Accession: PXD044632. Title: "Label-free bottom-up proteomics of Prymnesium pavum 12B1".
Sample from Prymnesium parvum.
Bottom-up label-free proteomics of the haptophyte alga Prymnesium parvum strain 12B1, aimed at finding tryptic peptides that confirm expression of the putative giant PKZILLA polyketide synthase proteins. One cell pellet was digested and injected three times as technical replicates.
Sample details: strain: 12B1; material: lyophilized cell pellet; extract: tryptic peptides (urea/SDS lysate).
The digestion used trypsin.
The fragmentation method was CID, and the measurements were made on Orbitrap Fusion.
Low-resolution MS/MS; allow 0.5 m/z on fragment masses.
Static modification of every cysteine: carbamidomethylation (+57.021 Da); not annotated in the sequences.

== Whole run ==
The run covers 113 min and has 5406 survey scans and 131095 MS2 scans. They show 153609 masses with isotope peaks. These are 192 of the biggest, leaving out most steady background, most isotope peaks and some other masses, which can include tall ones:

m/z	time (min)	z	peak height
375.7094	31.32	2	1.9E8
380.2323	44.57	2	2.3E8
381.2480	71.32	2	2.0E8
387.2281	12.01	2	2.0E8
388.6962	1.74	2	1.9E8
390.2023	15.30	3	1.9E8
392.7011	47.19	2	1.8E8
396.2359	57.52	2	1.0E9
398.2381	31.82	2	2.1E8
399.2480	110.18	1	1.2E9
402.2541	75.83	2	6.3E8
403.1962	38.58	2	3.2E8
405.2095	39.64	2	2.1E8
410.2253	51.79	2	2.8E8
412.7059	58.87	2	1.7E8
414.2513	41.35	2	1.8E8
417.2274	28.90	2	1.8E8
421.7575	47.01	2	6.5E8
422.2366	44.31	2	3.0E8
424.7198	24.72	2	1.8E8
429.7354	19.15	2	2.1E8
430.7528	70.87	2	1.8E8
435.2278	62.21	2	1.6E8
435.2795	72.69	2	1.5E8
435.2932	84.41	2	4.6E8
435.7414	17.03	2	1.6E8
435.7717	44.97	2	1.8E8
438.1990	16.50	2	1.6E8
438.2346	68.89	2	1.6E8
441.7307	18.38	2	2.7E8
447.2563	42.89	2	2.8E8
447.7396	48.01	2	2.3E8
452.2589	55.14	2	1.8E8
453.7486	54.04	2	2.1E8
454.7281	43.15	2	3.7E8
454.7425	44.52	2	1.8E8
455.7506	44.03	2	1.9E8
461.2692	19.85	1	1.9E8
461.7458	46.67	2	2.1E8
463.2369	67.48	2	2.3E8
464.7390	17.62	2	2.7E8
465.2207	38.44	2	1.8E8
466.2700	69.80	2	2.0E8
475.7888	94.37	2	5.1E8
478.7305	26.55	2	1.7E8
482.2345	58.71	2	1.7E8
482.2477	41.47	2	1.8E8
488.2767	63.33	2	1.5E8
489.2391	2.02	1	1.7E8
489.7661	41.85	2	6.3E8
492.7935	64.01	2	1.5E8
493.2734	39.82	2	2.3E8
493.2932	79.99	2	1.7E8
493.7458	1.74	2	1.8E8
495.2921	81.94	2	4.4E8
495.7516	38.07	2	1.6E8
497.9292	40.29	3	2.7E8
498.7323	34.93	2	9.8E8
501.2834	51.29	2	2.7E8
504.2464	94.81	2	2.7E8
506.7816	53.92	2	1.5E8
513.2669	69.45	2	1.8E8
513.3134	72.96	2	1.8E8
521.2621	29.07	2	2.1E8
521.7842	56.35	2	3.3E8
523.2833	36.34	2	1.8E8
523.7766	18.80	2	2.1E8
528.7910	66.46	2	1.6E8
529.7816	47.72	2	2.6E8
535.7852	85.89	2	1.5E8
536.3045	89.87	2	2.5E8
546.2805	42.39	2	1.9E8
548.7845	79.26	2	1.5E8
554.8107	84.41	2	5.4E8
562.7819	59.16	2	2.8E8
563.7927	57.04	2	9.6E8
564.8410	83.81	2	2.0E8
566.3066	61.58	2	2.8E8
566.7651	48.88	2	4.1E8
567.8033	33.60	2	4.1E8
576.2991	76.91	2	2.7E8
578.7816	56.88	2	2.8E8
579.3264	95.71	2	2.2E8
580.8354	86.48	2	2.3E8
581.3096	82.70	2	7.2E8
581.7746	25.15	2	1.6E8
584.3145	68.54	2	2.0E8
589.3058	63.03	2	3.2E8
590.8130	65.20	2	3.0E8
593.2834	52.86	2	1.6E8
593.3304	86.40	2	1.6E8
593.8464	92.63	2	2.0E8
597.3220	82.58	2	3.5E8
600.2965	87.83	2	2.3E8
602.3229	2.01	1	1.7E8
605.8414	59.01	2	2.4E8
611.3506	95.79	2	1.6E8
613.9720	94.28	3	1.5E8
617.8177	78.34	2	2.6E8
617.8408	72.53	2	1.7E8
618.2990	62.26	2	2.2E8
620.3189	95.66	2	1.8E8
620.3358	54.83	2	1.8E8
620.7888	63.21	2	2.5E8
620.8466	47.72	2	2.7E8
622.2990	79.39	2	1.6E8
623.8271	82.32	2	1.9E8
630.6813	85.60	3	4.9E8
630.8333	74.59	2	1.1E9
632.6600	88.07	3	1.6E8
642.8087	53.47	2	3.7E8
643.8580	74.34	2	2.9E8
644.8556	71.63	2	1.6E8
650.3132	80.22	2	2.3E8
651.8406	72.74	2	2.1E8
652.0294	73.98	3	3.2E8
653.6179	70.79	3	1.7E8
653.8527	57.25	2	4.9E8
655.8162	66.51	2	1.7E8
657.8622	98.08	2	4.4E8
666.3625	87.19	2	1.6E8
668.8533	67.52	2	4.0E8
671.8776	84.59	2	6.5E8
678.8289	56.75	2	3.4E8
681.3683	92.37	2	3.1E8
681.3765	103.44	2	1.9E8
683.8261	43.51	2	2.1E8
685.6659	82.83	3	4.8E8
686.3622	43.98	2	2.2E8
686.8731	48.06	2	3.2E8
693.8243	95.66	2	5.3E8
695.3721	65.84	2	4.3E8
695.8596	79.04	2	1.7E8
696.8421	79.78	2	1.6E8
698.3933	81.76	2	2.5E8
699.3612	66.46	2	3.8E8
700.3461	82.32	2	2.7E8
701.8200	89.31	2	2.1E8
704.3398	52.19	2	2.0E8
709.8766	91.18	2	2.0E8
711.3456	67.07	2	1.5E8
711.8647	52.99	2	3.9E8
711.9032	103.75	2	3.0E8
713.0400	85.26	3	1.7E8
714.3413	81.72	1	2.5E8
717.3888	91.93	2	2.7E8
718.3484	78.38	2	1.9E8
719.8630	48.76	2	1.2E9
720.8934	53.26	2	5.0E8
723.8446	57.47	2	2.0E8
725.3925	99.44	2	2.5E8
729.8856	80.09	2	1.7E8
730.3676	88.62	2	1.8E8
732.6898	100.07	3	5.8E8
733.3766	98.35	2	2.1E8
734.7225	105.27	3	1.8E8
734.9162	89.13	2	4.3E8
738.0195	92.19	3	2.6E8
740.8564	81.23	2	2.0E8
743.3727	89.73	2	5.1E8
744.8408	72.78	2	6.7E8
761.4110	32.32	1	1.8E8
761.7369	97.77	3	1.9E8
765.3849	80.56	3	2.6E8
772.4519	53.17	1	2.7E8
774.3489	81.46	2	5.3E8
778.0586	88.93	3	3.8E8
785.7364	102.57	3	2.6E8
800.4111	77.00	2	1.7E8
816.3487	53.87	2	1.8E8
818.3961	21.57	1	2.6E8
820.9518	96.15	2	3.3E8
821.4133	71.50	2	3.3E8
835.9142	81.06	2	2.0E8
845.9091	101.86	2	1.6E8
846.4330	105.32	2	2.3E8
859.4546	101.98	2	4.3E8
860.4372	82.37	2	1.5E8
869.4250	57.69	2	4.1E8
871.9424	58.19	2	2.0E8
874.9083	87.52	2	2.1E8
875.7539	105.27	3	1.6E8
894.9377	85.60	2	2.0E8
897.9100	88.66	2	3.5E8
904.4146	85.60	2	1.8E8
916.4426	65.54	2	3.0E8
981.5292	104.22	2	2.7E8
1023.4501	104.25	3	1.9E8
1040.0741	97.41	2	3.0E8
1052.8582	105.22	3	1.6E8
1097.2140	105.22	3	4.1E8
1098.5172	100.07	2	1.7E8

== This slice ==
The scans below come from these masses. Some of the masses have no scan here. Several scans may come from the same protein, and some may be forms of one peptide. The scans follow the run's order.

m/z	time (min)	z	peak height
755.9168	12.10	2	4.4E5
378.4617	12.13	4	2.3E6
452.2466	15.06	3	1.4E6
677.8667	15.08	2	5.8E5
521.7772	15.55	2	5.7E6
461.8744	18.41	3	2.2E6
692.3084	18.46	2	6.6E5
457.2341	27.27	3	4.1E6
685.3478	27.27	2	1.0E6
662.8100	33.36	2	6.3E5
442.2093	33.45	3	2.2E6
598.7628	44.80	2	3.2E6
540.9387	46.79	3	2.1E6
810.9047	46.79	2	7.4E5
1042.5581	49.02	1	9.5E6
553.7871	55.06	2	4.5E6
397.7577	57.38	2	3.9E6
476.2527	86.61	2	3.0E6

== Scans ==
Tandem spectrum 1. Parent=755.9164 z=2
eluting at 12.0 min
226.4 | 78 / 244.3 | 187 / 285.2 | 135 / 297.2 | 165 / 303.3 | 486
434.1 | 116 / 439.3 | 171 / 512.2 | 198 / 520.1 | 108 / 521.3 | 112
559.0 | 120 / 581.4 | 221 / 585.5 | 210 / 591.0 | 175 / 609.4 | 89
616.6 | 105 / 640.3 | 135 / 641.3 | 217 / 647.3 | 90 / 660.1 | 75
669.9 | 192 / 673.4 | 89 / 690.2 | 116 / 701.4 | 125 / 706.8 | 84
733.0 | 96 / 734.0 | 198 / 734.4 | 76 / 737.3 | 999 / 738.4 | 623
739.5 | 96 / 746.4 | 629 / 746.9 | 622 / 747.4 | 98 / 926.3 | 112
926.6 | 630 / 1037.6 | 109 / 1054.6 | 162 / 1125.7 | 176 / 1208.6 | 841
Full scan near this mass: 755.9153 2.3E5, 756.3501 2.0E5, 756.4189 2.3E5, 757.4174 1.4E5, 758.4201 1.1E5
Peptide call: TAAAAAQPKPSVDKR
Estimated probability: 0.99
Fragment ions: 303.3 y2 | 701.4 y6 | 926.6 y8 | 1054.6 y9 | 1125.7 y10 | 669.9 y13^2 | 244.3 b3 | 585.5 b7 | 1208.6 b13 | 285.2 y2-H2O | 1037.6 y9-NH3 | 226.4 b3-H2O | 297.2 b4-H2O | 439.3 b6-H2O | 660.1 b14-H2O^2 | 746.9 precursor-H2O^2

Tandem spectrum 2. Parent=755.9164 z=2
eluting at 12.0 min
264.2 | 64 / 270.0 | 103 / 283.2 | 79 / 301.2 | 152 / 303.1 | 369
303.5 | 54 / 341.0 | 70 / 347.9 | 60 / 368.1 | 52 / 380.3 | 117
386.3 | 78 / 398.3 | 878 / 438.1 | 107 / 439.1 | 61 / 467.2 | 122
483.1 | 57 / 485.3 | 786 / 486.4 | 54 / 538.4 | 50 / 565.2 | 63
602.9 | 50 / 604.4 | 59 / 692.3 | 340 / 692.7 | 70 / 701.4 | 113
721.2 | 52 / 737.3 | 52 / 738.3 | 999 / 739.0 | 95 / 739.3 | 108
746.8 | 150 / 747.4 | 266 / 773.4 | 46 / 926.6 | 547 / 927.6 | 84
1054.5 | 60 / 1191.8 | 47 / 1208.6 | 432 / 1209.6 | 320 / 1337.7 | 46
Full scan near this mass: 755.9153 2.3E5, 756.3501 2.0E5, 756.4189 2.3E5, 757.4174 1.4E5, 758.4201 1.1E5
Same precursor as scan 1 and at about the same time. Recurring here: scan 1's b13, y2, y6, y8 and y9.
Peptide call: TAAAAAQPKPSVDKR
Estimated probability: 0.90
Fragment ions: 303.1 y2 | 604.4 y5 | 701.4 y6 | 926.6 y8 | 1054.5 y9 | 386.3 b5 | 1208.6 b13 | 368.1 b5-H2O | 746.8 precursor-H2O^2 | 927.6 y8+i | 1209.6 b13+i

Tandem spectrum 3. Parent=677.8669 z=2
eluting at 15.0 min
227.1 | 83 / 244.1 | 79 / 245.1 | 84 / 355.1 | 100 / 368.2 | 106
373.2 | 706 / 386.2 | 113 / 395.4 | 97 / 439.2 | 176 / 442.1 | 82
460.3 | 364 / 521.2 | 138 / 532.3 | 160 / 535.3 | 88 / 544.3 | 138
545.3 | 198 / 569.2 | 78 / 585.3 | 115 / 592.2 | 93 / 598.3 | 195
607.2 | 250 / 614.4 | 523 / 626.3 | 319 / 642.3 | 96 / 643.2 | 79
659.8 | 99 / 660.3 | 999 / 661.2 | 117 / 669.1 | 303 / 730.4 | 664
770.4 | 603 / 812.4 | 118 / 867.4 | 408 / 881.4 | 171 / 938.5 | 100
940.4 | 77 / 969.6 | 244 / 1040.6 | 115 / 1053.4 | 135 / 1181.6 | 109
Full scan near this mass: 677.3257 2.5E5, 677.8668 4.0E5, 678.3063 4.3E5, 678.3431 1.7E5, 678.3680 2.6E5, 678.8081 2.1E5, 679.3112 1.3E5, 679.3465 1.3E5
Compared with scan 1, this peptide measures about 156.10 Da lighter. The peaks in common include scan 1's b7. Shifted by that mass: that scan's y6 to 545.3 (y5 here), y8 to 770.4 (y7 here), y10 to 969.6 (y9 here).
Peptide call: TAAAAAQPKPSVDK
Estimated probability: 0.90
Fragment ions: 545.3 y5 | 770.4 y7 | 969.6 y9 | 1040.6 y10 | 386.2 b5 | 585.3 b7 | 245.1 y2-NH3 | 227.1 b3-NH3 | 368.2 b5-H2O | 439.2 b6-H2O | 669.1 precursor-H2O^2

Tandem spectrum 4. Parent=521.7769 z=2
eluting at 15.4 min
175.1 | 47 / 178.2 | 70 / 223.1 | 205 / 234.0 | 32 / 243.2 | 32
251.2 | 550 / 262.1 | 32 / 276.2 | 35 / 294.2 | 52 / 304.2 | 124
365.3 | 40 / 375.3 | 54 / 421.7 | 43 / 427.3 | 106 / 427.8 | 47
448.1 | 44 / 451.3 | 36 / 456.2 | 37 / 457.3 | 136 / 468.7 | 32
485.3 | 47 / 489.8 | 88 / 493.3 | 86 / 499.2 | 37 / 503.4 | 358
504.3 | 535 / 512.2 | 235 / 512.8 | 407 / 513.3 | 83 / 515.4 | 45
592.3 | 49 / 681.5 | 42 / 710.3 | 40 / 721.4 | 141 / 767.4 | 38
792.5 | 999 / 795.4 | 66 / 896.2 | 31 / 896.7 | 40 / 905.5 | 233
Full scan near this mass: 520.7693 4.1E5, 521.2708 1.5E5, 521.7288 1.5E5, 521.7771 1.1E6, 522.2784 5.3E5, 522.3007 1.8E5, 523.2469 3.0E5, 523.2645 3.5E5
Peptide call: HLAESSGLTK
Estimated probability: 0.99
Fragment ions: 592.3 y6 | 721.4 y7 | 792.5 y8 | 905.5 y9 | 251.2 b2 | 451.3 b4 | 795.4 b8 | 304.2 b3-H2O | 223.1 a2 | 294.2 a3 | 767.4 a8 | 512.8 precursor-H2O^2

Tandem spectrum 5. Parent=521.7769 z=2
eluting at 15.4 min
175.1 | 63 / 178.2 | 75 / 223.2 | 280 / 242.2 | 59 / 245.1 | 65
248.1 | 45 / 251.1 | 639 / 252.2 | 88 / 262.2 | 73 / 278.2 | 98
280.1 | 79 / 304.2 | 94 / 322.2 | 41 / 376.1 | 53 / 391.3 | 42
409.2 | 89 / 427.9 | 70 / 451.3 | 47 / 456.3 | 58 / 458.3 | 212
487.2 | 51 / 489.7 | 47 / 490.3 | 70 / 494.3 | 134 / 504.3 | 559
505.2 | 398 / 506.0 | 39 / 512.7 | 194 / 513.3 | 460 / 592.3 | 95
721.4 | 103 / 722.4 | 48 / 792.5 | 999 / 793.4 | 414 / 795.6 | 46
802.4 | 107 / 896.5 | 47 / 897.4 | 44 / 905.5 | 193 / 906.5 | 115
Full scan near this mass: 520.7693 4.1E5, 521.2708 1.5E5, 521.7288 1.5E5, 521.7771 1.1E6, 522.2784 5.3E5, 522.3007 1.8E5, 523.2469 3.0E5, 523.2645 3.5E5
The same precursor as scan 4 and at about the same time. Recurring here: scan 4's b2, b4, y6, y7, y8 and y9.
Peptide call: HLAESSGLTK
Estimated probability: 0.99
Fragment ions: 248.1 y2 | 592.3 y6 | 721.4 y7 | 792.5 y8 | 905.5 y9 | 251.1 b2 | 322.2 b3 | 451.3 b4 | 896.5 b9 | 487.2 y5-H2O | 304.2 b3-H2O | 223.2 a2 | 512.7 precursor-H2O^2 | 722.4 y7+i | 793.4 y8+i | 906.5 y9+i

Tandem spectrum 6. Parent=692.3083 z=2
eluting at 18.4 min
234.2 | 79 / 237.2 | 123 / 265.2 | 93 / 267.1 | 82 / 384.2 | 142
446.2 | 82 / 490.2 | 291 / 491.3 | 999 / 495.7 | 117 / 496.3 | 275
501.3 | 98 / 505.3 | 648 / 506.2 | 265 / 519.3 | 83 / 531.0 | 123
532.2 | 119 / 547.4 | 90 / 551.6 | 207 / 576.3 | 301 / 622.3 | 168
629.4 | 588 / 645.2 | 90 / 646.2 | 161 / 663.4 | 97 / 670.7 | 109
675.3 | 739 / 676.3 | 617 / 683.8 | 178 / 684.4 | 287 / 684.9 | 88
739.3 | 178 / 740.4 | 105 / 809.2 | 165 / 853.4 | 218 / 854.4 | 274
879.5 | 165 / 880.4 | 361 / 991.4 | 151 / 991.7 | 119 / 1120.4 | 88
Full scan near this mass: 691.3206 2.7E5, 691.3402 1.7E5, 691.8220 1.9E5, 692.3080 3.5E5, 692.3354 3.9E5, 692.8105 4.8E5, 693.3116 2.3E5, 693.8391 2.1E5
Peptide call: TYEHNYAPSSSK
Estimated probability: 0.99
Fragment ions: 234.2 y2 | 505.3 y5 | 576.3 y6 | 739.3 y7 | 853.4 y8 | 495.7 y9^2 | 265.2 b2 | 645.2 b5 | 879.5 b7 | 237.2 a2 | 506.2 y5+i | 740.4 y7+i

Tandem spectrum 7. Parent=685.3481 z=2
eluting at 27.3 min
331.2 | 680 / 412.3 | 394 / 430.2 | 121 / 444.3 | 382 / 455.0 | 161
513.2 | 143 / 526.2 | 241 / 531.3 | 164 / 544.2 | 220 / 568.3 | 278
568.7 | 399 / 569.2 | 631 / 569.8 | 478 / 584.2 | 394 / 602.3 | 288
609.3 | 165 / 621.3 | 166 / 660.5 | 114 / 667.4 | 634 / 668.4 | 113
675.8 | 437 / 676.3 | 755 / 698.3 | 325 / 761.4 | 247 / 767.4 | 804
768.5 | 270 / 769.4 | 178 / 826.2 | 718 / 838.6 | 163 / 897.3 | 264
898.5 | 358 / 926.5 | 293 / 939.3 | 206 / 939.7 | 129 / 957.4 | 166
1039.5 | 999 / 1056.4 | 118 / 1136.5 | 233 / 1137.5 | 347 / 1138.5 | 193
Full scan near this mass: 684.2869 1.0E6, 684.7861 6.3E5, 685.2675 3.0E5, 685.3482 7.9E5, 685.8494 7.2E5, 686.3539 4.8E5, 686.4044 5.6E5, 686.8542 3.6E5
Peptide call: LAESAHTSEIPSK
Estimated probability: 0.99
Fragment ions: 331.2 y3 | 444.3 y4 | 660.5 y6 | 761.4 y7 | 898.5 y8 | 1056.4 y10 | 609.3 b6 | 926.5 b9 | 1039.5 b10 | 1136.5 b11 | 676.3 precursor-H2O^2

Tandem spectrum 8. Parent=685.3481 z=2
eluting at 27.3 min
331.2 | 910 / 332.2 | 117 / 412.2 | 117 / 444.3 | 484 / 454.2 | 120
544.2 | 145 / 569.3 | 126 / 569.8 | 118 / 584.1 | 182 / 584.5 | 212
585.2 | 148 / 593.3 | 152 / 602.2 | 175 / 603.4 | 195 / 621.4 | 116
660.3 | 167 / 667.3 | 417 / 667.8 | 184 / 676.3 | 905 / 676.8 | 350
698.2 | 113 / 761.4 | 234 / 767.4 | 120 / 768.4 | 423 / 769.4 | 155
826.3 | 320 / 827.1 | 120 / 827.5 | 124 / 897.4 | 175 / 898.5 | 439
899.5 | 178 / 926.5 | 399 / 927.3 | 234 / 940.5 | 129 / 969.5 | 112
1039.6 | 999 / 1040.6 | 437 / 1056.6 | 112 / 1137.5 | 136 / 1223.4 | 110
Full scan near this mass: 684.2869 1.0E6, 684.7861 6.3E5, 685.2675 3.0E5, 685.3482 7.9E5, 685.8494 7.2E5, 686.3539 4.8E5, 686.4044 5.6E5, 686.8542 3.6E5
Same precursor as scan 7 and at about the same time. Recurring here: that scan's b9, b10, y3, y4, y6, y7, y8 and y10.
Peptide call: LAESAHTSEIPSK
Estimated probability: 0.99
Fragment ions: 331.2 y3 | 444.3 y4 | 660.3 y6 | 761.4 y7 | 898.5 y8 | 969.5 y9 | 1056.6 y10 | 593.3 y11^2 | 926.5 b9 | 1039.6 b10 | 584.5 y11-H2O^2 | 454.2 b5-H2O | 676.3 precursor-H2O^2 | 899.5 y8+i | 927.3 b9+i | 1040.6 b10+i

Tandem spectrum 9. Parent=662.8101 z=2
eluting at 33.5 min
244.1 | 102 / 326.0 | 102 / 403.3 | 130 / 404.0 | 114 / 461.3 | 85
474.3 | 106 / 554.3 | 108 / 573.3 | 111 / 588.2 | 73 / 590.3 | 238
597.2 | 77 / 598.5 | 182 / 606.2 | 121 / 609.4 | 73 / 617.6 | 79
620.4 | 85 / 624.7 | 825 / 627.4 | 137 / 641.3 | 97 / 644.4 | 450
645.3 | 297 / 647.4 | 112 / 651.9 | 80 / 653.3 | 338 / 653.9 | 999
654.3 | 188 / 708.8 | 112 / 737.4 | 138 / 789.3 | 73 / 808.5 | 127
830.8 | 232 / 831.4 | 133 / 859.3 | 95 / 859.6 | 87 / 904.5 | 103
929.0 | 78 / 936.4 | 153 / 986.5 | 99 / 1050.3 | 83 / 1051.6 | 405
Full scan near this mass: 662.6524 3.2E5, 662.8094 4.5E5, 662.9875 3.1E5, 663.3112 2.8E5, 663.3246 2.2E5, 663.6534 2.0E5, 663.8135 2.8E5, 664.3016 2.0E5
Peptide call: ICDQAFEDAKK
Estimated probability: 0.99
Fragment ions: 461.3 y4 | 590.3 y5 | 737.4 y6 | 808.5 y7 | 936.4 y8 | 1051.6 y9 | 588.2 b5 | 1050.3 b9 | 573.3 y5-NH3 | 597.2 y10-H2O^2 | 653.9 precursor-H2O^2

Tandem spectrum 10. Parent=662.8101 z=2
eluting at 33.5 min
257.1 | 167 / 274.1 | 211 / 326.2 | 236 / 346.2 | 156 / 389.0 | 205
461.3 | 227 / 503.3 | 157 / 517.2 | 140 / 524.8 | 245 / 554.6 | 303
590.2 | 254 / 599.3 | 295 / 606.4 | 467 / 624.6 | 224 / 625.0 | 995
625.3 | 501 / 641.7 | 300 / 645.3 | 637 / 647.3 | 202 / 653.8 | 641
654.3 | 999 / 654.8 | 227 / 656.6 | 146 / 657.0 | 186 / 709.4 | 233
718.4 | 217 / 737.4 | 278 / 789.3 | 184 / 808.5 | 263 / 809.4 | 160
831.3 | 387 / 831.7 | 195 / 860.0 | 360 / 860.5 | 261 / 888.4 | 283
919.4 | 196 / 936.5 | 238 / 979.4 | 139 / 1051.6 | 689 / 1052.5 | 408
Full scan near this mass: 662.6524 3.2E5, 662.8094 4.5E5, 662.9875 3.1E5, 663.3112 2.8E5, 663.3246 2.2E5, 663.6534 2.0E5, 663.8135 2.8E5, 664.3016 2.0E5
Same precursor as scan 9 and at about the same time. The peaks in common include scan 9's y4, y5, y6, y7, y8 and y9.
Peptide call: ICDQAFEDAKK
Estimated probability: 0.99
Fragment ions: 346.2 y3 | 461.3 y4 | 590.2 y5 | 737.4 y6 | 808.5 y7 | 936.5 y8 | 1051.6 y9 | 606.4 y10^2 | 274.1 b2 | 389.0 b3 | 517.2 b4 | 979.4 b8 | 718.4 b6-NH3 | 257.1 b2-NH3 or y2-H2O | 654.3 precursor-H2O^2 | 809.4 y7+i | 1052.5 y9+i

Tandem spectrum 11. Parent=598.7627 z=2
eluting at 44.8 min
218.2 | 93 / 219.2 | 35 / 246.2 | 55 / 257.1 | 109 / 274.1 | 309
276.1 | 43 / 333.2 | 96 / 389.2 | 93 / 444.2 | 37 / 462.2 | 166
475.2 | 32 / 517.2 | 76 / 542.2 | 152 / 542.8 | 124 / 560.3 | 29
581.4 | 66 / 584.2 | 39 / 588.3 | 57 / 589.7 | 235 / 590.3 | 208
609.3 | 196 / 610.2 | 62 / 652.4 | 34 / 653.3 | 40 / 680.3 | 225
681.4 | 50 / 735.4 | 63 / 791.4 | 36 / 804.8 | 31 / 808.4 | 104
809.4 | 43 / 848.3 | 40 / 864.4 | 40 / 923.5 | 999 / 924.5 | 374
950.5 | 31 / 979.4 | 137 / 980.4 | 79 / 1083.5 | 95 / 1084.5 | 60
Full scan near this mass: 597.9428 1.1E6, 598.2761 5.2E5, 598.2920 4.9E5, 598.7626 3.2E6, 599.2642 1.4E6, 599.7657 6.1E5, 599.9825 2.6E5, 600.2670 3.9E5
Relative to scan 9, this peptide measures about 128.09 Da lighter. Recurring here: that scan's b5. Moved by the same mass: scan 9's y4 to 333.2 (y3 here), y5 to 462.2 (y4 here), y6 to 609.3 (y5 here), y7 to 680.3 (y6 here), y8 to 808.4 (y7 here).
Peptide call: ICDQAFEDAK
Estimated probability: 0.99
Fragment ions: 218.2 y2 | 333.2 y3 | 462.2 y4 | 609.3 y5 | 680.3 y6 | 808.4 y7 | 923.5 y8 | 1083.5 y9 | 542.2 y9^2 | 274.1 b2 | 389.2 b3 | 517.2 b4 | 588.3 b5 | 735.4 b6 | 864.4 b7 | 979.4 b8 | 444.2 y4-H2O | 791.4 y7-NH3 | 257.1 b2-NH3 | 246.2 a2 | 560.3 a5 | 589.7 precursor-H2O^2 | 610.2 y5+i | 681.4 y6+i | 809.4 y7+i | 924.5 y8+i | 980.4 b8+i | 1084.5 y9+i

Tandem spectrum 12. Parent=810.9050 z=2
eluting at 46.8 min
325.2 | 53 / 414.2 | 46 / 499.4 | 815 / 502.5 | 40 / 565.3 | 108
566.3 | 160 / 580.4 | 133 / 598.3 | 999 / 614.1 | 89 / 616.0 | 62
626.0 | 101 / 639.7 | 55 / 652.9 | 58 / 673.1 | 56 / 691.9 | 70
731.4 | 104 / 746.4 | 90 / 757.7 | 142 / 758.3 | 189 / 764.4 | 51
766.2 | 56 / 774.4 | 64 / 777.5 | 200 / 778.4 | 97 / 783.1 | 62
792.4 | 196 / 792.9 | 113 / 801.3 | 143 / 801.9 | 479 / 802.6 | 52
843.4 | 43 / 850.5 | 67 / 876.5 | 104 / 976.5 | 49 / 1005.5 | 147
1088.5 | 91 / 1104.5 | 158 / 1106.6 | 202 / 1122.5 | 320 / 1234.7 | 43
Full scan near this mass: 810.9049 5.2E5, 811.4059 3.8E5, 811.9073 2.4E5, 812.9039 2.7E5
Peptide call: EEQKTEVYDPAAIK
Estimated probability: 0.99
Fragment ions: 499.4 y5 | 777.5 y7 | 876.5 y8 | 1005.5 y9 | 1106.6 y10 | 1234.7 y11 | 746.4 y13^2 | 1122.5 b9 | 598.3 b5-H2O | 1104.5 b9-H2O | 801.9 precursor-H2O^2 | 778.4 y7+i

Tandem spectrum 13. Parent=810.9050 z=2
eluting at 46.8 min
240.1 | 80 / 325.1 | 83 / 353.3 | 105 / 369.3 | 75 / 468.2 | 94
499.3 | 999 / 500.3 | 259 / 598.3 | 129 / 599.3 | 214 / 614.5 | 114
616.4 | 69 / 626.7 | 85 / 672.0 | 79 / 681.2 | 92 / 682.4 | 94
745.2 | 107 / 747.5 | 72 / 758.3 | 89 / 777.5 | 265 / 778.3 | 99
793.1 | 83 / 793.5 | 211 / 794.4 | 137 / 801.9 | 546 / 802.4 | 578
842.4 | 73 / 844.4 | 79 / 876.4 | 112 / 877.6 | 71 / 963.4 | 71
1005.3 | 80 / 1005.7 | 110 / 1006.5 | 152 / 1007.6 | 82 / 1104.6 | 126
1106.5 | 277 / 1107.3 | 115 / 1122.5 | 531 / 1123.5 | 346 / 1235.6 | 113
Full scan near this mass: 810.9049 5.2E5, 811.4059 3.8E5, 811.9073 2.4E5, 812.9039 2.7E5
The same precursor as scan 12 and at about the same time. Recurring here: scan 12's b9, y5, y7, y8, y9 and y10.
Peptide call: EEQKTEVYDPAAIK
Estimated probability: 0.98
Fragment ions: 499.3 y5 | 614.5 y6 | 777.5 y7 | 876.4 y8 | 1005.7 y9 | 1106.5 y10 | 616.4 b5 | 745.2 b6 | 844.4 b7 | 1122.5 b9 | 369.3 b3-H2O | 598.3 b5-H2O | 599.3 b5-NH3 | 801.9 precursor-H2O^2 | 500.3 y5+i | 877.6 y8+i | 1123.5 b9+i

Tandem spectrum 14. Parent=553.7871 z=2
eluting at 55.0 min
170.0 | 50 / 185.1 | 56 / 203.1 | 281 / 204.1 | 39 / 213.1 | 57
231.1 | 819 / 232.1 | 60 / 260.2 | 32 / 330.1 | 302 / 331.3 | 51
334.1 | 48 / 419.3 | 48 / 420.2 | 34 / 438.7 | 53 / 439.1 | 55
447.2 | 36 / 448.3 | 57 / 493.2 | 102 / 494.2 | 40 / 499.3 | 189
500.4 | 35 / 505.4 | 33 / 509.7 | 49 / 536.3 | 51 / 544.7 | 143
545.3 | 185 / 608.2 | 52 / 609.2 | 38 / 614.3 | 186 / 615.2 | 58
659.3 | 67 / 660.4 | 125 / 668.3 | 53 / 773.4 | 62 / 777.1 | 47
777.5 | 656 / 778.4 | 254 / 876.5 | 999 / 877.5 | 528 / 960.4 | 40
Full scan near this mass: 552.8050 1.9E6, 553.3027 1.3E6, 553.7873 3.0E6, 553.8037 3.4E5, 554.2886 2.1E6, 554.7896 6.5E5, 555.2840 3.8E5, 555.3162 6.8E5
Compared with scan 12, this peptide measures about 514.24 Da lighter. Shared peaks include scan 12's y5, y7 and y8. Shifted by that mass: that scan's b9 to 608.2 (b5 here).
Peptide call: TEVYDPAAIK
Estimated probability: 0.99
Fragment ions: 260.2 y2 | 331.3 y3 | 499.3 y5 | 614.3 y6 | 777.5 y7 | 876.5 y8 | 438.7 y8^2 | 231.1 b2 | 330.1 b3 | 493.2 b4 | 608.2 b5 | 960.4 b9 | 213.1 b2-H2O | 203.1 a2 | 544.7 precursor-H2O^2 | 494.2 b4+i | 500.4 y5+i | 615.2 y6+i | 778.4 y7+i | 877.5 y8+i

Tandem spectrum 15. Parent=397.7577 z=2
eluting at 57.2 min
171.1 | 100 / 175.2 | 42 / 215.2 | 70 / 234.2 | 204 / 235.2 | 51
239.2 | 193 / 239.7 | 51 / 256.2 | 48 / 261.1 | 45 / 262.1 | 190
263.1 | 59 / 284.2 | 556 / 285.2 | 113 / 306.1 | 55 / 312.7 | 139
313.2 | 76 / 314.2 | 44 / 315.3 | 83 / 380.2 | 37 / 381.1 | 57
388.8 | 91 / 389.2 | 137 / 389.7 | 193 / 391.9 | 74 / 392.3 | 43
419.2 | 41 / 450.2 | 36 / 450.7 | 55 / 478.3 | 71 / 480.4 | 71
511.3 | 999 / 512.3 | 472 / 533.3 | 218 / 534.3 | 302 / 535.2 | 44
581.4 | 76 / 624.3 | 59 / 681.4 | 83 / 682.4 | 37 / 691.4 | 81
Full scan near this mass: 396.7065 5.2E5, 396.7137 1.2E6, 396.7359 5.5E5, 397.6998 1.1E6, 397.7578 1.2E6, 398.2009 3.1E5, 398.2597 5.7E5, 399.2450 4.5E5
Peptide call: LGLPVPAK
Estimated probability: 0.98
Fragment ions: 315.3 y3 | 511.3 y5 | 624.3 y6 | 312.7 y6^2 | 681.4 y7 | 171.1 b2 | 284.2 b3 | 381.1 b4 | 480.4 b5 | 388.8 precursor-H2O^2 | 682.4 y7+i

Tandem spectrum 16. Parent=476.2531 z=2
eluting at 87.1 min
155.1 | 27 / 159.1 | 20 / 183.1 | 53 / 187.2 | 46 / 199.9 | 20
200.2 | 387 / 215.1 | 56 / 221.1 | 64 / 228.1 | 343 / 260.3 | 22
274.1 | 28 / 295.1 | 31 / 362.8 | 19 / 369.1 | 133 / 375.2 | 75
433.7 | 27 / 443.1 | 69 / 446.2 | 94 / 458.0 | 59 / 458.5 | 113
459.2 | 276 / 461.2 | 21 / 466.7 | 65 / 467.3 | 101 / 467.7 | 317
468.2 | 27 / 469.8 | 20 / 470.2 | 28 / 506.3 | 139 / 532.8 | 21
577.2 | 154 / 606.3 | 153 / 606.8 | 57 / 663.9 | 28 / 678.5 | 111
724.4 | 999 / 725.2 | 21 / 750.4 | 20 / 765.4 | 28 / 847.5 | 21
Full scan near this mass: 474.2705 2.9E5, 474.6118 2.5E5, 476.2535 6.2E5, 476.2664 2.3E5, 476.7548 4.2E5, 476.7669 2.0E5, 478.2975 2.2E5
Peptide call: NIFAPFSR
Estimated probability: 0.55
Fragment ions: 506.3 y4 | 577.2 y5 | 724.4 y6 | 228.1 b2 | 375.2 b3 | 446.2 b4 | 200.2 a2 | 467.7 precursor-H2O^2

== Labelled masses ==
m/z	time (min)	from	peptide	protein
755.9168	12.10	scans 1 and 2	TAAAAAQPKPSVDKR	Uncharacterized protein (A0AB34IPF2)
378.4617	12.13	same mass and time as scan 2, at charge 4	TAAAAAQPKPSVDKR	Uncharacterized protein (A0AB34IPF2)
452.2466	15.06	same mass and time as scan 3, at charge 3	TAAAAAQPKPSVDK	Uncharacterized protein (A0AB34IPF2)
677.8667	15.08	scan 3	TAAAAAQPKPSVDK	Uncharacterized protein (A0AB34IPF2)
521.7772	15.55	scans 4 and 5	HLAESSGLTK	Uncharacterized protein (A0AB34IPF2)
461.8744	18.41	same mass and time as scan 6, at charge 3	TYEHNYAPSSSK	Uncharacterized protein (A0AB34IPF2)
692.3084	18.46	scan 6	TYEHNYAPSSSK	Uncharacterized protein (A0AB34IPF2)
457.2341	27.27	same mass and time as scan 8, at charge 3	LAESAHTSEIPSK	Uncharacterized protein (A0AB34IPF2)
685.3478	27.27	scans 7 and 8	LAESAHTSEIPSK	Uncharacterized protein (A0AB34IPF2)
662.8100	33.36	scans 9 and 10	ICDQAFEDAKK	Uncharacterized protein (A0AB34IPF2)
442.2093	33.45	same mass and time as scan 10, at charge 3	ICDQAFEDAKK	Uncharacterized protein (A0AB34IPF2)
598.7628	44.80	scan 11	ICDQAFEDAK	Uncharacterized protein (A0AB34IPF2)
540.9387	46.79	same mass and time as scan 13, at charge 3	EEQKTEVYDPAAIK	Uncharacterized protein (A0AB34IPF2)
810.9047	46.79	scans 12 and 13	EEQKTEVYDPAAIK	Uncharacterized protein (A0AB34IPF2)
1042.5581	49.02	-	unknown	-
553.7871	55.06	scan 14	TEVYDPAAIK	Uncharacterized protein (A0AB34IPF2)
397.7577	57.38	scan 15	LGLPVPAK	Uncharacterized protein (A0AB34IPF2)
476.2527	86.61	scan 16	NIFAPFSR (uncertain)	Uncharacterized protein (A0AB34IPF2), if the peptide is right

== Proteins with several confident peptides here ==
- Scans 1, 2, 3, 4, 5, 6, 7, 8, 9, 10, 11, 12, 13, 14 and 15: 10 peptides of Uncharacterized protein (AB1Y20_011073, A0AB34IPF2). These scans cover residues 129-138, 293-303, 474-486, 987-1001, 1300-1307, 1508-1521 and 2009-2020 of its 2023 residues. Scan 16 may belong here too.